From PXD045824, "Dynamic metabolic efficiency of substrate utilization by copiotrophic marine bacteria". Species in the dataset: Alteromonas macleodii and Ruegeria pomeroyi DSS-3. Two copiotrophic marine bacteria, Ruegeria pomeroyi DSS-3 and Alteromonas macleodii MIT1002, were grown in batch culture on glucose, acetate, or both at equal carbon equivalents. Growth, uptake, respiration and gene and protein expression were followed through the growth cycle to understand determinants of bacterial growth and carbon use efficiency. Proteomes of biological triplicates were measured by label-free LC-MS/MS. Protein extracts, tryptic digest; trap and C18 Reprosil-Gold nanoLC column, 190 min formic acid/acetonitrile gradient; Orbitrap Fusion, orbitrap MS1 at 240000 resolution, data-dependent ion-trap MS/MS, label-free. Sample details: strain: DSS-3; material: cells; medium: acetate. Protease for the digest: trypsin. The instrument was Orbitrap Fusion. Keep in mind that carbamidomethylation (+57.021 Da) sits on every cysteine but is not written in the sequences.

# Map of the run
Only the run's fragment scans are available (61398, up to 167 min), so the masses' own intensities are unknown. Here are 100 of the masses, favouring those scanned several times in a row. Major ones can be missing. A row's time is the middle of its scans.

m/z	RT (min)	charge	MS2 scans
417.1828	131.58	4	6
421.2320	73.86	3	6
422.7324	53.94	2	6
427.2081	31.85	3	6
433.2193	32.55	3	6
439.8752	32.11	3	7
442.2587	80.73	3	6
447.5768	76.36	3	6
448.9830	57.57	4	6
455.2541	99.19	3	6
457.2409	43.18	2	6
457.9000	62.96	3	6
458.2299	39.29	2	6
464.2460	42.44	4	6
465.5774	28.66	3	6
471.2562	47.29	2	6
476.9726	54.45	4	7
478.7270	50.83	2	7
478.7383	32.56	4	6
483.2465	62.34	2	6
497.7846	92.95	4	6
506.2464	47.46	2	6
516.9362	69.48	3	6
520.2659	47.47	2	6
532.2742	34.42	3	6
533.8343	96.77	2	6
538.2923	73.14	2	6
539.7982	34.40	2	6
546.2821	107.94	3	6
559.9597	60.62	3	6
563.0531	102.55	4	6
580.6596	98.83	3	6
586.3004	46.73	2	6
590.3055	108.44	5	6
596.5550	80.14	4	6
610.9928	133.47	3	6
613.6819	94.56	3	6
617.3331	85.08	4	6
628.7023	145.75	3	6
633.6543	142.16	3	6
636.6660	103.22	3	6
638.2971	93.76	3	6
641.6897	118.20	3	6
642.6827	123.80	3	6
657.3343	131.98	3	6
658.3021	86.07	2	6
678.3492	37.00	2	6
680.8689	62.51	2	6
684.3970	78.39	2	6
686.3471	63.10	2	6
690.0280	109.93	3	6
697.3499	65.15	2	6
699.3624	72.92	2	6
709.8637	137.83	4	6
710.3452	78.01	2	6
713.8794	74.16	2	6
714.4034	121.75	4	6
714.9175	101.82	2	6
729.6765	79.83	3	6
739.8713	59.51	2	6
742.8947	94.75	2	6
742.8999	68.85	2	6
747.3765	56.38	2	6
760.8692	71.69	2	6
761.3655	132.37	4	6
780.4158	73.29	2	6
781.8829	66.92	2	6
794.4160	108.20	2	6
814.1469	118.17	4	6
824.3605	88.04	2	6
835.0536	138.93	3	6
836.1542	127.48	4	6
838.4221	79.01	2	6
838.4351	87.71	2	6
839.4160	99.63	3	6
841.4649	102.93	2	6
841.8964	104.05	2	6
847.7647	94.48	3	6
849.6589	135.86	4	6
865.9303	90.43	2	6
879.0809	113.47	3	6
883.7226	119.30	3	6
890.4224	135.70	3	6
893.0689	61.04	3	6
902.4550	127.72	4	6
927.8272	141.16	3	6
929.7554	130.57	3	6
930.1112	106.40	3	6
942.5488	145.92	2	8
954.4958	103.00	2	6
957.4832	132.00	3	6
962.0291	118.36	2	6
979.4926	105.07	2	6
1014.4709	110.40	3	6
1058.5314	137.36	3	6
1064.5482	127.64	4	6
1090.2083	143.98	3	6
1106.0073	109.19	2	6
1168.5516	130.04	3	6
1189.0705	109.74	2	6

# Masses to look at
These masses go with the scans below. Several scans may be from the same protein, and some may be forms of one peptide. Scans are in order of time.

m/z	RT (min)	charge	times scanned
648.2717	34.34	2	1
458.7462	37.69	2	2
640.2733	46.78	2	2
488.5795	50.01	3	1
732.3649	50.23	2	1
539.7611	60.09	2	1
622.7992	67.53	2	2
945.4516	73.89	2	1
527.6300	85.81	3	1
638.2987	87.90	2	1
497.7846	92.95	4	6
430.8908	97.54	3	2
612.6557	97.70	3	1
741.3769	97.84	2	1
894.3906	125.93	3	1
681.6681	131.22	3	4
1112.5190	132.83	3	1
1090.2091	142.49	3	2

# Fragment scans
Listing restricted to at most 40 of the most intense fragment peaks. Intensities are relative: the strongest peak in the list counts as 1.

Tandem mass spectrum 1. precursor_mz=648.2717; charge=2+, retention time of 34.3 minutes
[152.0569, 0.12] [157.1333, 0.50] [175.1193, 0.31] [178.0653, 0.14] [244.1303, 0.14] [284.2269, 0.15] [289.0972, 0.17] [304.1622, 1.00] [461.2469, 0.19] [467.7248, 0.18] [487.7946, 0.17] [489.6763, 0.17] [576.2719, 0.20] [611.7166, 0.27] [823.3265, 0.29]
Marked peaks: 304.16 is y2, 157.13 is a2, 175.12 is y1, 823.33 is y6, 289.10 is internal-CQ
Leading candidate: ALCQQEM[+15.9949]DER (highly likely)
From: Agmatinase (speB-1, Q5LVU6)

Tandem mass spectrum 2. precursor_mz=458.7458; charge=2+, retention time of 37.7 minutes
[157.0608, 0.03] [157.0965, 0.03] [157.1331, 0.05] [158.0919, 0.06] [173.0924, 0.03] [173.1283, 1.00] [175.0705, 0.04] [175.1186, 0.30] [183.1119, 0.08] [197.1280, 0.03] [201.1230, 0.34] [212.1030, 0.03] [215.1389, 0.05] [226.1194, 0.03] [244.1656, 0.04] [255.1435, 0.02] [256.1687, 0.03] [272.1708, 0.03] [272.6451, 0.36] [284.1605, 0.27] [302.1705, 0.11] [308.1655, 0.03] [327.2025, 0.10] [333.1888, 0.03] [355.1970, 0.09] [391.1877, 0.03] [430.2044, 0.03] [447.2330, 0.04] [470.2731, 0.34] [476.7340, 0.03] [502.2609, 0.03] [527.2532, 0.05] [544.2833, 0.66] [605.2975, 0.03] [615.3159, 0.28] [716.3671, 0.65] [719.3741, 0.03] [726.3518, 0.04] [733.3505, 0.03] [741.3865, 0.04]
Marked peaks: 173.13 is a2, 544.28 is y5, 716.37 is y7, 272.65 is y5(2+), 201.12 is b2, 175.12 is y1, 615.32 is y6, 284.16 is b3-H2O, 302.17 is b3, 355.20 is b4-H2O, 183.11 is b2-H2O, 158.09 is y1-NH3, 527.25 is y5-NH3, 215.14 is internal-LT, 447.23 is y4, 173.09 is internal-TA, 197.13 is internal-LT-H2O, 212.10 is internal-PN, 430.20 is y4-NH3, 333.19 is y3, 308.17 is y6(2+)
Leading candidate: SLTAPNGTR (almost certain)
From: Cupin type-2 domain-containing protein (SPO2931, Q5LPB7)

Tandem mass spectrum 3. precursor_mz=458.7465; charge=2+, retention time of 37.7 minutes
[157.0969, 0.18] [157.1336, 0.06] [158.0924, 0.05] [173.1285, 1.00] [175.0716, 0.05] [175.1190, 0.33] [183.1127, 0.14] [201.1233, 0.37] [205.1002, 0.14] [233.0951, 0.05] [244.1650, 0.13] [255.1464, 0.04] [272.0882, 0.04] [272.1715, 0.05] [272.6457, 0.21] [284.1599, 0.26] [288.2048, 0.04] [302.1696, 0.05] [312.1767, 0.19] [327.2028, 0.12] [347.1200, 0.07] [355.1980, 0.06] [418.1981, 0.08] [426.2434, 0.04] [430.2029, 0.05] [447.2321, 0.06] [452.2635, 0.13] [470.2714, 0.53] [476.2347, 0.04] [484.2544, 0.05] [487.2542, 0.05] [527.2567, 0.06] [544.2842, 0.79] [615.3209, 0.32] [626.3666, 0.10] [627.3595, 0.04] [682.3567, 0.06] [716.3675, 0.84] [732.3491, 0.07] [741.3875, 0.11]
Same precursor as scan 2 and at about the same time. Recurring here: that scan's b2, b3, y1, y4, y5, y5(2+), y6 and y7.
Marked peaks: 173.13 is a2, 716.37 is y7, 544.28 is y5, 201.12 is b2, 175.12 is y1, 615.32 is y6, 284.16 is b3-H2O, 272.65 is y5(2+), 183.11 is b2-H2O, 527.26 is y5-NH3, 355.20 is b4-H2O, 447.23 is y4, 430.20 is y4-NH3, 158.09 is y1-NH3, 302.17 is b3
Leading candidate: SLTAPNGTR (almost certain)
From: Cupin type-2 domain-containing protein (SPO2931, Q5LPB7)
Probably co-isolated: SSDGVPTPR (2+, m/z 458.23): 175.07 is b2, 272.17 is y2, 347.12 is b4, 470.27 is y4, 626.37 is y6, 741.39 is y7

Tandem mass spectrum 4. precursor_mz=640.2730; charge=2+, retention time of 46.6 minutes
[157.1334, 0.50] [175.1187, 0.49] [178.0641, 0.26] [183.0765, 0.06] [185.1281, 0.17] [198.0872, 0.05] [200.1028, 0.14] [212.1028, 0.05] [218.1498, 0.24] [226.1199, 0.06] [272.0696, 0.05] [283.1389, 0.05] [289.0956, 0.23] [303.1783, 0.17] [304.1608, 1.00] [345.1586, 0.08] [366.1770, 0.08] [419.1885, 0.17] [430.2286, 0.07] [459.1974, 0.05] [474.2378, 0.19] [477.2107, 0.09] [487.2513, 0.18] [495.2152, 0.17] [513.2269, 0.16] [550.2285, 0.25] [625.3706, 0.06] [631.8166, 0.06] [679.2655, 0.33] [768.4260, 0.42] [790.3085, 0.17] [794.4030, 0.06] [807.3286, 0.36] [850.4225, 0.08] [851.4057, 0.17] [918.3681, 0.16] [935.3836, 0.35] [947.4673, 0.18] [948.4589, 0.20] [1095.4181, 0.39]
Relative to scan 1, this peptide measures about 16.00 Da lighter. Recurring here: scan 1's y1 and y2. Shifted by that mass: scan 1's y6 to 807.33.
Marked peaks: 304.16 is y2, 157.13 is a2, 175.12 is y1, 1095.42 is y8, 807.33 is y6, 935.38 is y7, 679.27 is y5, 550.23 is y4, 289.10 is internal-CQ, 790.31 is y6-NH3, 185.13 is b2, 419.19 is y3, 918.37 is y7-NH3, 345.16 is b3
Leading candidate: ALCQQEMDER (almost certain)
From: Agmatinase (speB-1, Q5LVU6)

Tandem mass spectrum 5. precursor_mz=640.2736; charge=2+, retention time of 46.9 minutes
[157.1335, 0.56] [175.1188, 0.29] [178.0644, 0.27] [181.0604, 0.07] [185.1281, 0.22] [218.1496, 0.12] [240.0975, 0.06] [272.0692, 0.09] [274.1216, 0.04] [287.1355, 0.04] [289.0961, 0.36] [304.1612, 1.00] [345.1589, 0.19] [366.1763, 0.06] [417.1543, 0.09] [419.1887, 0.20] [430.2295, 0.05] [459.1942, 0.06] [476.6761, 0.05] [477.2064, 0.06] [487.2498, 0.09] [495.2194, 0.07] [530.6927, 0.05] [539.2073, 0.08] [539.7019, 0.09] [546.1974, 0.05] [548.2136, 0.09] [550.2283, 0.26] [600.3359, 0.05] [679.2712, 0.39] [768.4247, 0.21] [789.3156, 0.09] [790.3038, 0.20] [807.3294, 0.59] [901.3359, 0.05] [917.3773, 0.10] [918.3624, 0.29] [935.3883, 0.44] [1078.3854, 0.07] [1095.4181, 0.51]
Same precursor as scan 4 and at about the same time. Shared peaks include that scan's y1, y2, y3, y4, y5, y6, y7 and y8.
Marked peaks: 304.16 is y2, 807.33 is y6, 157.13 is a2, 1095.42 is y8, 935.39 is y7, 679.27 is y5, 289.10 is internal-CQ, 918.36 is y7-NH3, 175.12 is y1, 550.23 is y4, 185.13 is b2, 790.30 is y6-NH3, 419.19 is y3, 345.16 is b3, 917.38 is y7-H2O, 548.21 is y8(2+), 539.70 is y8-NH3(2+), 417.15 is internal-CQQ, 789.32 is y6-H2O, 539.21 is y8-H2O(2+), 1078.39 is y8-NH3, 459.19 is y7-H2O(2+), 546.20 is internal-CQQE, 287.14 is y2-NH3, 274.12 is internal-LC
Leading candidate: ALCQQEMDER (almost certain)
From: Agmatinase (speB-1, Q5LVU6)

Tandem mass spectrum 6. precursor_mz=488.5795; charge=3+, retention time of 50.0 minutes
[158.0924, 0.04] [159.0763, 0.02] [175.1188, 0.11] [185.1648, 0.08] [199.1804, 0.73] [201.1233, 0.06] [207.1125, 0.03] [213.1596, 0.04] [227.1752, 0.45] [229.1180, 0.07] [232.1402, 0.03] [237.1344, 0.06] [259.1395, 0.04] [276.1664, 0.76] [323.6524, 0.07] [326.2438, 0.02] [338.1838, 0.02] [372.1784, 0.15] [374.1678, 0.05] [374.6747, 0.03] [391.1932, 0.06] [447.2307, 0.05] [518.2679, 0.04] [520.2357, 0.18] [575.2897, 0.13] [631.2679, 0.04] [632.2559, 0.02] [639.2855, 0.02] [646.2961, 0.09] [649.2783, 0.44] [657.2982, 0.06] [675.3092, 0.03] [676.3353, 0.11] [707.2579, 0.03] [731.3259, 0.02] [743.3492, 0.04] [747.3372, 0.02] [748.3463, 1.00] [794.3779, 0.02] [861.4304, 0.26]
Marked peaks: 575.29 is y6, 676.34 is y7, 175.12 is y1, 657.30 is b6-H2O, 237.13 is b2, 447.23 is y4, 158.09 is y1-NH3, 518.27 is y5, 232.14 is y2, 675.31 is b6, 338.18 is b3
Leading candidate: VHTSYSITGANTGR (highly likely)
From: DNA polymerase I (polA, Q5LLS7)
Probably co-isolated: ILVEEDTR (2+, m/z 487.76): 227.18 is b2, 276.17 is y2, 326.24 is b3, 391.19 is y3, 520.24 is y4, 649.28 is y5, 748.35 is y6, 861.43 is y7

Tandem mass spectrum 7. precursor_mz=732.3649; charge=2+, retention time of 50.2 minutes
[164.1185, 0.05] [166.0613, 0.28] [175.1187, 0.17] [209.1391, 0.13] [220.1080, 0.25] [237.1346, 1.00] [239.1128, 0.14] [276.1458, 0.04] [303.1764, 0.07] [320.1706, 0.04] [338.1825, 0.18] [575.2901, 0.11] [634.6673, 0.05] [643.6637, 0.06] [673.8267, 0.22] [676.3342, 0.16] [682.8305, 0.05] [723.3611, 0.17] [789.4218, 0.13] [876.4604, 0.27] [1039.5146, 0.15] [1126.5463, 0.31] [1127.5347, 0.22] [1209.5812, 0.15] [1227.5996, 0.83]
The same neutral mass as scan 6, in a different charge state and at about the same time. The peaks in common include that scan's b2, b3, y1, y6 and y7.
Marked peaks: 237.13 is b2, 1227.60 is y12, 1126.55 is y11, 876.46 is y9, 673.83 is y13-H2O(2+), 338.18 is b3, 175.12 is y1, 723.36 is precursor-H2O(2+), 676.33 is y7, 1209.58 is y12-H2O, 1039.51 is y10, 239.11 is internal-HT, 789.42 is y8, 209.14 is a2, 575.29 is y6, 682.83 is y13(2+), 320.17 is b3-H2O
Leading candidate: VHTSYSITGANTGR (almost certain)
From: DNA polymerase I (polA, Q5LLS7)

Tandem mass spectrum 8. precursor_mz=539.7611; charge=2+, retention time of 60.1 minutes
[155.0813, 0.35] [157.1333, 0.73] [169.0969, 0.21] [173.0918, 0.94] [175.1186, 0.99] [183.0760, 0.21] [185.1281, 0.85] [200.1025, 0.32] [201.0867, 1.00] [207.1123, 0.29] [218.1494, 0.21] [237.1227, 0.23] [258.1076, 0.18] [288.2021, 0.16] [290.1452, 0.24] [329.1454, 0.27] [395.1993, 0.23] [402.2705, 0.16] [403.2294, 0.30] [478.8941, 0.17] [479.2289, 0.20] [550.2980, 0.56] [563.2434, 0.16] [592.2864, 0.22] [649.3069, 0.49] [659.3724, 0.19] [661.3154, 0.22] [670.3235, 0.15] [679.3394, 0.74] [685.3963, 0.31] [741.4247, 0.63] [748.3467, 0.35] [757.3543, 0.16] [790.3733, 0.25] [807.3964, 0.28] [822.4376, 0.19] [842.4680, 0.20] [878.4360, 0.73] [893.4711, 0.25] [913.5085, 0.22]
Marked peaks: 201.09 is b2, 175.12 is y1, 173.09 is a2, 679.34 is y5, 878.44 is y7, 550.30 is y4, 200.10 is internal-AQ, 403.23 is y3, 807.40 is y6, 329.15 is internal-EAQ, 790.37 is y6-NH3, 290.15 is y2, 395.20 is y6-H2O(2+), 183.08 is b2-H2O, 258.11 is internal-QE
Leading candidate: AEAQEFIDR (almost certain)
From: DNA polymerase I (polA, Q5LLS7)
Probably co-isolated: LAAYQEAIAK (2+, m/z 539.30): 185.13 is b2, 218.15 is y2, 402.27 is y4, 659.37 is y6, 822.44 is y7, 893.47 is y8

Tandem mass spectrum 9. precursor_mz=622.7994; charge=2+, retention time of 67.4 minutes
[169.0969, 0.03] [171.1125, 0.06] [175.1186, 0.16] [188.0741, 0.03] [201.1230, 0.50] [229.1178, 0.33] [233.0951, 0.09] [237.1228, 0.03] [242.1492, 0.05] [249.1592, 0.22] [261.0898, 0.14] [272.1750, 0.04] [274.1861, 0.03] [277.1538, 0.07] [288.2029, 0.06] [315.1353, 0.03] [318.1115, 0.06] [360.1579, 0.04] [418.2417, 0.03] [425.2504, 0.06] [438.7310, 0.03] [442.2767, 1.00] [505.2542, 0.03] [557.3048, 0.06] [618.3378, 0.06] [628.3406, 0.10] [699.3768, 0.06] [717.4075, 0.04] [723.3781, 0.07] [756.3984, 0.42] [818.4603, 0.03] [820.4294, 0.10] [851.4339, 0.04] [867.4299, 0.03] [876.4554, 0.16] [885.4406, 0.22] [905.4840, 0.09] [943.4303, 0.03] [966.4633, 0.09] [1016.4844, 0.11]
Marked peaks: 442.28 is y4, 201.12 is a2, 756.40 is y8, 229.12 is b2, 885.44 is y9, 175.12 is y1, 261.09 is internal-ME, 1016.48 is y10, 628.34 is y6, 233.10 is internal-ME-CO, 171.11 is internal-AV, 318.11 is internal-MEG, 699.38 is y7, 425.25 is y4-NH3, 557.30 is y5, 360.16 is b3, 169.10 is internal-PA, 867.43 is y9-H2O, 274.19 is y2
Leading candidate: DIMEGAADPAVR (almost certain)
From: DNA polymerase I (polA, Q5LLS7)

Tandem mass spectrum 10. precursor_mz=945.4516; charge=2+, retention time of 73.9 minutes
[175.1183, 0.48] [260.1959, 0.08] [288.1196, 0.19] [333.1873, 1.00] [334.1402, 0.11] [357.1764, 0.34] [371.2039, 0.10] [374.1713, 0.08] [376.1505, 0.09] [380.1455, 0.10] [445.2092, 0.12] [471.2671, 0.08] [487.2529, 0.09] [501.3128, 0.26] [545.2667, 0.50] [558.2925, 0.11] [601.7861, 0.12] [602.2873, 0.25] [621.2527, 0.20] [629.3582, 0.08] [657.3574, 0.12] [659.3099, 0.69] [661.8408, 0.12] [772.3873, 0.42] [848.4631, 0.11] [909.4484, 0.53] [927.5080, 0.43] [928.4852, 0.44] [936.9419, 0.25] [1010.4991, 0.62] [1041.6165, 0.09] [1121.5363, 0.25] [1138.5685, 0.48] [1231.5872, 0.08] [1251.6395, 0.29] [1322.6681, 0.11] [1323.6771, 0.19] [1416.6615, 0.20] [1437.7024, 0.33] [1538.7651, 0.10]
Marked peaks: 333.19 is y3, 659.31 is y6, 1010.50 is y9, 909.45 is y8, 545.27 is y5, 1138.57 is y10, 175.12 is y1, 772.39 is y7, 1437.70 is y13, 1251.64 is y11, 936.94 is precursor-NH3(2+), 1121.54 is y10-NH3, 621.25 is b6-H2O, 288.12 is internal-TDA, 661.84 is y12(2+), 1322.67 is y12, 334.14 is b3-H2O, 1538.77 is y14, 380.15 is internal-YTD, 1231.59 is b11
Leading candidate: STYTDALQTHINPDTGR (almost certain)
From: DNA polymerase I (polA, Q5LLS7)

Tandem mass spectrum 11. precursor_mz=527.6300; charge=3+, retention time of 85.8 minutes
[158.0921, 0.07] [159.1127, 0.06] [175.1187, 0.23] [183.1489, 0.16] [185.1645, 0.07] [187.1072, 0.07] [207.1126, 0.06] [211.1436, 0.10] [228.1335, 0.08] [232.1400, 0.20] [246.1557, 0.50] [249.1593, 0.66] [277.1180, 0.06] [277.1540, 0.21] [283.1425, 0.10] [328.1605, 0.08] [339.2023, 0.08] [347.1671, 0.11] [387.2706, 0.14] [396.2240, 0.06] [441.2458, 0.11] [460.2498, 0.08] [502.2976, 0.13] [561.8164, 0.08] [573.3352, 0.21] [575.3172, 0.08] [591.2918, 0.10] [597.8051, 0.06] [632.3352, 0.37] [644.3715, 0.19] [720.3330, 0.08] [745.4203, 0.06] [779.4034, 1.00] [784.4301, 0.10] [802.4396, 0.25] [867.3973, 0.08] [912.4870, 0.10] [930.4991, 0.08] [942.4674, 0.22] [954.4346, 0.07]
Marked peaks: 802.44 is y8, 175.12 is y1, 573.34 is y5, 644.37 is y6, 387.27 is y3, 502.30 is y4, 441.25 is b5, 912.49 is y9-H2O, 784.43 is y8-H2O, 339.20 is internal-PIQ, 930.50 is y9, 561.82 is y11-H2O(2+), 158.09 is y1-NH3, 396.22 is internal-INAP, 745.42 is y7
Leading candidate: AAINAPIQGTAADVIR (almost certain)
From: DNA polymerase I (polA, Q5LLS7)
Probably co-isolated: VSFEMLDGR (2+, m/z 527.25): 187.11 is b2, 232.14 is y2, 347.17 is y3, 460.25 is y4, 591.29 is y5, 720.33 is y6, 867.40 is y7, 954.43 is y8

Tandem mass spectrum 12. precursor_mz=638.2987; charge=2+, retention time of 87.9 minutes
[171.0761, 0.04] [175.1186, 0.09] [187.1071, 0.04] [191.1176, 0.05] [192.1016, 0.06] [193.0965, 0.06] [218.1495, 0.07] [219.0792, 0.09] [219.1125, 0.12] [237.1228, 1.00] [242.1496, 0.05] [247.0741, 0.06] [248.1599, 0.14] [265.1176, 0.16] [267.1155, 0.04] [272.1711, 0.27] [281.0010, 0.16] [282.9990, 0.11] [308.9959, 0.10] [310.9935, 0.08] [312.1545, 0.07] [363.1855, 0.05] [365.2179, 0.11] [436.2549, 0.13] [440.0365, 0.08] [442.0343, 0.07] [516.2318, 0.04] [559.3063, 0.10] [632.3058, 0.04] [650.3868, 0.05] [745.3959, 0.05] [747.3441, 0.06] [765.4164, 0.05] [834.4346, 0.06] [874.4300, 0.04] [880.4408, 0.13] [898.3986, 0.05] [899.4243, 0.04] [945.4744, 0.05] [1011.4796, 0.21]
Marked peaks: 237.12 is a2, 1011.48 is y9, 265.12 is b2, 880.44 is y8, 436.25 is y4, 219.11 is internal-AF, 365.22 is y3, 219.08 is internal-MD-CO, 218.15 is y2, 247.07 is internal-MD, 650.39 is y6, 191.12 is internal-AF-CO, 765.42 is y7
Leading candidate: TYMDDTIAFAK (almost certain)
From: DNA polymerase I (polA, Q5LLS7)

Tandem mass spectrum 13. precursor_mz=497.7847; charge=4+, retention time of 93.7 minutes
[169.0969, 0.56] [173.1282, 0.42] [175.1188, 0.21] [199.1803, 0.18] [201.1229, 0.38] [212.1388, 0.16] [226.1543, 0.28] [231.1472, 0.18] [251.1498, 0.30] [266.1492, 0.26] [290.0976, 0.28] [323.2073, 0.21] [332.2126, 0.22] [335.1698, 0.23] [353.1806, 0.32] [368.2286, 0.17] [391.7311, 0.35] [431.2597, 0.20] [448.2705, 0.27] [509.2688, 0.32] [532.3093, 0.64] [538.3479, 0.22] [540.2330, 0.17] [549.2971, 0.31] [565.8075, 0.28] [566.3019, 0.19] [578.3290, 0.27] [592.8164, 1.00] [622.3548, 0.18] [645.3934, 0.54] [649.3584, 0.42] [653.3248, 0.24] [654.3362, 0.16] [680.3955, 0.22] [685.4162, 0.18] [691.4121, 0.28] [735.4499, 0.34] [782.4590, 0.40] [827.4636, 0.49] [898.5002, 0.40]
Marked peaks: 592.82 is y11(2+), 532.31 is y5, 169.10 is internal-PA, 645.39 is y6, 173.13 is internal-SI-CO, 649.36 is y12(2+), 782.46 is y7, 201.12 is internal-SI, 391.73 is y7(2+), 353.18 is internal-PPAS, 549.30 is y10(2+), 251.15 is internal-LH, 691.41 is b7, 226.15 is b2, 290.10 is internal-SSD, 578.33 is b6, 448.27 is y8(2+), 266.15 is internal-PPA, 323.21 is b3, 431.26 is y4
Leading candidate: PKPPASILSSDLHITGNIK (highly likely)
From: Uncharacterized protein (SPO2231, Q5LR98)

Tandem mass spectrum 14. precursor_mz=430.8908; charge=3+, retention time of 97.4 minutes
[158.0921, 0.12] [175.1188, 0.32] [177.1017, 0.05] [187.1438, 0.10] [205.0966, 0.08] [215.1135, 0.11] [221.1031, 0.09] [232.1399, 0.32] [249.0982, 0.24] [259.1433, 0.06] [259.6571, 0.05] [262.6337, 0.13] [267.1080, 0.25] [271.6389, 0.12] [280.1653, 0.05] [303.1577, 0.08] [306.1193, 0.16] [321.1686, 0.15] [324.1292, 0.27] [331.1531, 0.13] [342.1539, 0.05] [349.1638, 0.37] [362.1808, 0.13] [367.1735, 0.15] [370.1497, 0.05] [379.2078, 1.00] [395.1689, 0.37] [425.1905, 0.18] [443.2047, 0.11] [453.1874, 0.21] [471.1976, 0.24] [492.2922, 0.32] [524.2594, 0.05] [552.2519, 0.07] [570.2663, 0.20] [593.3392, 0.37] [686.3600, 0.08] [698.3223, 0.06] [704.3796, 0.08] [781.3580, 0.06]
Marked peaks: 379.21 is y3, 593.34 is y5, 232.14 is y2, 175.12 is y1, 492.29 is y4, 324.13 is b3, 267.11 is b2, 471.20 is b4, 249.10 is b2-H2O, 453.19 is b4-H2O, 570.27 is b5, 306.12 is b3-H2O, 362.18 is y3-NH3, 158.09 is y1-NH3, 215.11 is y2-NH3, 443.20 is a4, 205.10 is internal-GF, 552.25 is b5-H2O, 781.36 is b7-H2O, 698.32 is b6, 177.10 is internal-GF-CO, 342.15 is internal-HGF
Leading candidate: EHGFVQTLFGR (almost certain)
From: DNA polymerase I (polA, Q5LLS7)

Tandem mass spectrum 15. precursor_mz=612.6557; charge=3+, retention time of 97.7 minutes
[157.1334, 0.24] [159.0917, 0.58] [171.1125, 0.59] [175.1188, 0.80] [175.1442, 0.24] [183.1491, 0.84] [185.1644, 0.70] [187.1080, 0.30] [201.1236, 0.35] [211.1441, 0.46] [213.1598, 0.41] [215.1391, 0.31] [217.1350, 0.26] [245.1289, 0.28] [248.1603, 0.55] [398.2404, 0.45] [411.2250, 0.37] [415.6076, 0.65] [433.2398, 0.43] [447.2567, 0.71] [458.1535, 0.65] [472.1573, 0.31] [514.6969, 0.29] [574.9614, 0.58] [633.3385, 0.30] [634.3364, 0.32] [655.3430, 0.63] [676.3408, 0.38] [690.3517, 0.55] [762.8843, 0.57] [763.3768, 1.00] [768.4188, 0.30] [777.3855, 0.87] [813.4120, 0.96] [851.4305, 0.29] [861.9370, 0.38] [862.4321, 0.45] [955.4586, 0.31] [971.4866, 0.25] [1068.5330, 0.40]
Marked peaks: 813.41 is y13(2+), 183.15 is a2, 655.34 is y5, 574.96 is y14(3+), 762.88 is y12(2+), 690.35 is y11-NH3(2+), 248.16 is y2, 211.14 is b2, 862.43 is y14(2+) M+1, 1068.53 is b9, 861.94 is y14(2+), 411.23 is y3, 634.34 is y10(2+)
Leading candidate: LPTQELRDDIPFYTK (almost certain)
From: Cupin type-2 domain-containing protein (SPO2931, Q5LPB7)

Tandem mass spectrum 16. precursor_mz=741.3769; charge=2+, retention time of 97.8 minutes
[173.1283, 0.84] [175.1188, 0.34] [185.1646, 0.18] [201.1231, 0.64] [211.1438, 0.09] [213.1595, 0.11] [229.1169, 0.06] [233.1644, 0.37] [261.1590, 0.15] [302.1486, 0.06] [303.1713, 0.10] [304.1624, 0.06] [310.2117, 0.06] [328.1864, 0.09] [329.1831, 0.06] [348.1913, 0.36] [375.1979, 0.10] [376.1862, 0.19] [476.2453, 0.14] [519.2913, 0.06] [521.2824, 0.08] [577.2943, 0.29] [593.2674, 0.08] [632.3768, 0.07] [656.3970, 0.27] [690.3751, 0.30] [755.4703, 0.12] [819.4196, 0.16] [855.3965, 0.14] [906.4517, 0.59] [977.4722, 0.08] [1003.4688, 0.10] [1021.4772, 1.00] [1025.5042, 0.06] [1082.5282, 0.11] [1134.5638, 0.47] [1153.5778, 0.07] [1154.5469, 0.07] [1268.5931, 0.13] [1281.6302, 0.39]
Marked peaks: 1021.48 is y9, 173.13 is a2, 201.12 is b2, 906.45 is y8, 1134.56 is y10, 1281.63 is y11, 233.16 is internal-IF-CO, 348.19 is b3, 175.12 is y1, 690.38 is y6, 577.29 is y5, 376.19 is internal-FLD, 819.42 is y7, 261.16 is internal-IF, 476.25 is y4, 375.20 is y3, 1003.47 is y9-H2O, 229.12 is internal-LD, 304.16 is y2
Leading candidate: SIFLDSELTTAER (highly likely); or SIFLDSELTATER (less likely)
More than one peptide fits the precursor and some of the fragments.
From: Agmatinase (speB-1, Q5LVU6)
Probably co-isolated: VLDAGGLYVMASER (2+, m/z 740.88): 213.16 is b2, 328.19 is b3, 593.27 is y5, 855.40 is y7, 1025.50 is y9, 1082.53 is y10, 1268.59 is y12

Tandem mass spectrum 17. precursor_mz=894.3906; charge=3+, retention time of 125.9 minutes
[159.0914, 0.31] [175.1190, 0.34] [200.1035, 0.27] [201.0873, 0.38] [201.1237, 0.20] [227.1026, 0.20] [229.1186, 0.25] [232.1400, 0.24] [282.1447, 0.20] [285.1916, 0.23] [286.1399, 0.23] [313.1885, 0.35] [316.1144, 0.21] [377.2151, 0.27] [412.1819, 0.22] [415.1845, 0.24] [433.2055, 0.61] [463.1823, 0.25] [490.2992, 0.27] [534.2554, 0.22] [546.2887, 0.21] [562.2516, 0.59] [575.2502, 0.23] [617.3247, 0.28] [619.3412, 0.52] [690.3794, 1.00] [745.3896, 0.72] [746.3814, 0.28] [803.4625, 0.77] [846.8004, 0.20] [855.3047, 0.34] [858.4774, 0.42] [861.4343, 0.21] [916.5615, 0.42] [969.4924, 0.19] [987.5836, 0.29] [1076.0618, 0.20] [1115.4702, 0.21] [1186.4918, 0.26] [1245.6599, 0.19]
Marked peaks: no ion series assigned
Leading candidate: unidentified

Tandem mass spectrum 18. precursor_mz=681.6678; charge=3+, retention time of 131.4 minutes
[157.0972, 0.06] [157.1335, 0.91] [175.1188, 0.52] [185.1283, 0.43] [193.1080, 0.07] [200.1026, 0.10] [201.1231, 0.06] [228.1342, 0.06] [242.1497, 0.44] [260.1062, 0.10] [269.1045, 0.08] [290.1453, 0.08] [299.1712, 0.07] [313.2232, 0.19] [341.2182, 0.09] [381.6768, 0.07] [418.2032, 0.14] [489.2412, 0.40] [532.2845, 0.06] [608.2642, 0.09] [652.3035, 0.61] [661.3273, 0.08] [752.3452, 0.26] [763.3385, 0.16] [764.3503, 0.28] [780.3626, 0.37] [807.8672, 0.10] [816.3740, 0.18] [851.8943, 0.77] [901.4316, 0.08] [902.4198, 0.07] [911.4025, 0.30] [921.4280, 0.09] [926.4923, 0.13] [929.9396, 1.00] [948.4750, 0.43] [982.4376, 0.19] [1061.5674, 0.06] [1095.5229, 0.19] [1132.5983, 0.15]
Marked peaks: 652.30 is y11-H2O(2+), 175.12 is y1, 948.48 is y16(2+), 926.49 is b8, 661.33 is y5, 290.15 is y2
Leading candidate: FVAKEFGFVDELELEDR (less likely)
From: RecBCD enzyme subunit RecD (recD, A0A126Q0I5, Alteromonas macleodii), if the peptide is right

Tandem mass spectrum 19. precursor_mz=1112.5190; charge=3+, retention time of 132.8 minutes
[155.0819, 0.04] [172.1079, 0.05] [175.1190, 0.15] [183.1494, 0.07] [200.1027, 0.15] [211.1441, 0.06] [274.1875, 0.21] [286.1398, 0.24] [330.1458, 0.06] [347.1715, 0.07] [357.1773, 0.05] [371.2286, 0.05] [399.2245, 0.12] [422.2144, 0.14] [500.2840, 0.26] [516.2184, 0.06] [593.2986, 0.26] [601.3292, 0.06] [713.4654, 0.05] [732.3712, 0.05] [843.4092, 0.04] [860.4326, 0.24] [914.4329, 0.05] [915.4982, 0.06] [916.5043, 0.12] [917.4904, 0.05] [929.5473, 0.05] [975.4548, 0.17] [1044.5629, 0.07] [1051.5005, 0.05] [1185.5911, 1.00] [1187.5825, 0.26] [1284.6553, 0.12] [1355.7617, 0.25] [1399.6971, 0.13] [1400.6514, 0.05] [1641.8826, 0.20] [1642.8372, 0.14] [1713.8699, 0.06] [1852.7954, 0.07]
Marked peaks: 1185.59 is y10, 500.28 is y4, 593.30 is y10(2+), 860.43 is y7, 286.14 is internal-DGL, 274.19 is y2, 975.45 is y8, 200.10 is b2, 175.12 is y1, 1399.70 is y12, 1284.66 is y11, 399.22 is internal-GLDI, 347.17 is b3, 183.15 is internal-PL-CO, 211.14 is internal-PL, 601.33 is y5, 330.15 is b3-NH3, 357.18 is internal-LDQ, 172.11 is a2, 732.37 is y6, 914.43 is b9-NH3, 843.41 is y7-NH3
Leading candidate: QAFADGLDIHAMTASEMFDVPLDQMTPEVR (highly likely)
From: DNA polymerase I (polA, Q5LLS7)

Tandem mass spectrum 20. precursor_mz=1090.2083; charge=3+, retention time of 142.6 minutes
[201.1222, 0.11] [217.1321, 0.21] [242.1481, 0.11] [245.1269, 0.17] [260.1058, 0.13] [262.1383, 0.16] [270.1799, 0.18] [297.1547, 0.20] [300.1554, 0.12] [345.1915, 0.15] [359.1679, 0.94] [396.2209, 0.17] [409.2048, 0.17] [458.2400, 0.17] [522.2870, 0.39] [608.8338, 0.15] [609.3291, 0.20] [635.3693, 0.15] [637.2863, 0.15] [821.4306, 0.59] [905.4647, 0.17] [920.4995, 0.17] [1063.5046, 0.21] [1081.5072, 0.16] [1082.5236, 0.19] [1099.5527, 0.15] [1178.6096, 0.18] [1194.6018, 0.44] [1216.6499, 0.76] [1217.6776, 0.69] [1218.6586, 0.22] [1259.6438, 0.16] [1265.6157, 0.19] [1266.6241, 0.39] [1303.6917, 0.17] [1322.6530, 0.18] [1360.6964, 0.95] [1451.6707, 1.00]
Marked peaks: 1451.67 is b14, 1360.70 is y13, 359.17 is internal-PFN, 1216.65 is y11, 821.43 is y7, 1194.60 is b11, 522.29 is y4, 217.13 is internal-PF-CO, 1063.50 is b10-H2O, 297.15 is internal-PAQ, 1265.62 is b12, 1322.65 is b13, 458.24 is internal-PFNV, 409.20 is y3, 1303.69 is y12, 396.22 is internal-PAQV, 920.50 is y8, 245.13 is internal-PF, 1081.51 is b10, 262.14 is y2, 635.37 is y5, 608.83 is y11(2+), 260.11 is b3, 300.16 is internal-GLE, 242.15 is internal-AGL
Leading candidate: MAGLEAEIHELAGEPFNVGSPAQVGEILFDK (almost certain)
From: DNA polymerase I (polA, Q5LLS7)

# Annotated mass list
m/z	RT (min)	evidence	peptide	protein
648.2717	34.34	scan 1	ALCQQEM[+15.9949]DER	speB-1
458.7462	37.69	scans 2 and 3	SLTAPNGTR	Cupin type-2 domain-containing protein (Q5LPB7)
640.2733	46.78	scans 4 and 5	ALCQQEMDER	speB-1
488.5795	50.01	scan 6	VHTSYSITGANTGR	polA
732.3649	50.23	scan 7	VHTSYSITGANTGR	polA
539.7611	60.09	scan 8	AEAQEFIDR	polA
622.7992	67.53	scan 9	DIMEGAADPAVR	polA
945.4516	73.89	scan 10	STYTDALQTHINPDTGR	polA
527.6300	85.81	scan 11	AAINAPIQGTAADVIR	polA
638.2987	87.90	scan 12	TYMDDTIAFAK	polA
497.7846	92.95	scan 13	PKPPASILSSDLHITGNIK	Uncharacterized protein (Q5LR98)
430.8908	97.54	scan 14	EHGFVQTLFGR	polA
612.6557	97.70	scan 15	LPTQELRDDIPFYTK	Cupin type-2 domain-containing protein (Q5LPB7)
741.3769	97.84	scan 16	SIFLDSELTTAER	speB-1
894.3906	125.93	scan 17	unknown	-
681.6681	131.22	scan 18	FVAKEFGFVDELELEDR (only a guess)	recD, if the peptide is right
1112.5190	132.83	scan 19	QAFADGLDIHAMTASEMFDVPLDQMTPEVR	polA
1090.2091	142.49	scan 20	MAGLEAEIHELAGEPFNVGSPAQVGEILFDK	polA

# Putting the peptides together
- Scans 1, 4, 5 and 16: 2 peptides of Agmatinase (speB-1, Q5LVU6). These scans cover residues 2-14 and 166-175 of its 282 residues.
- Scans 2, 3 and 15: 2 peptides of Cupin type-2 domain-containing protein (SPO2931, Q5LPB7). These scans cover residues 43-57 and 113-121 of its 394 residues.
- Scans 6, 7, 8, 9, 10, 11, 12, 14, 19 and 20: 9 peptides of DNA polymerase I (polA, Q5LLS7). These scans cover residues 567-597, 642-672, 729-758, 786-794, 804-825, 845-860 and 903-914 of its 933 residues.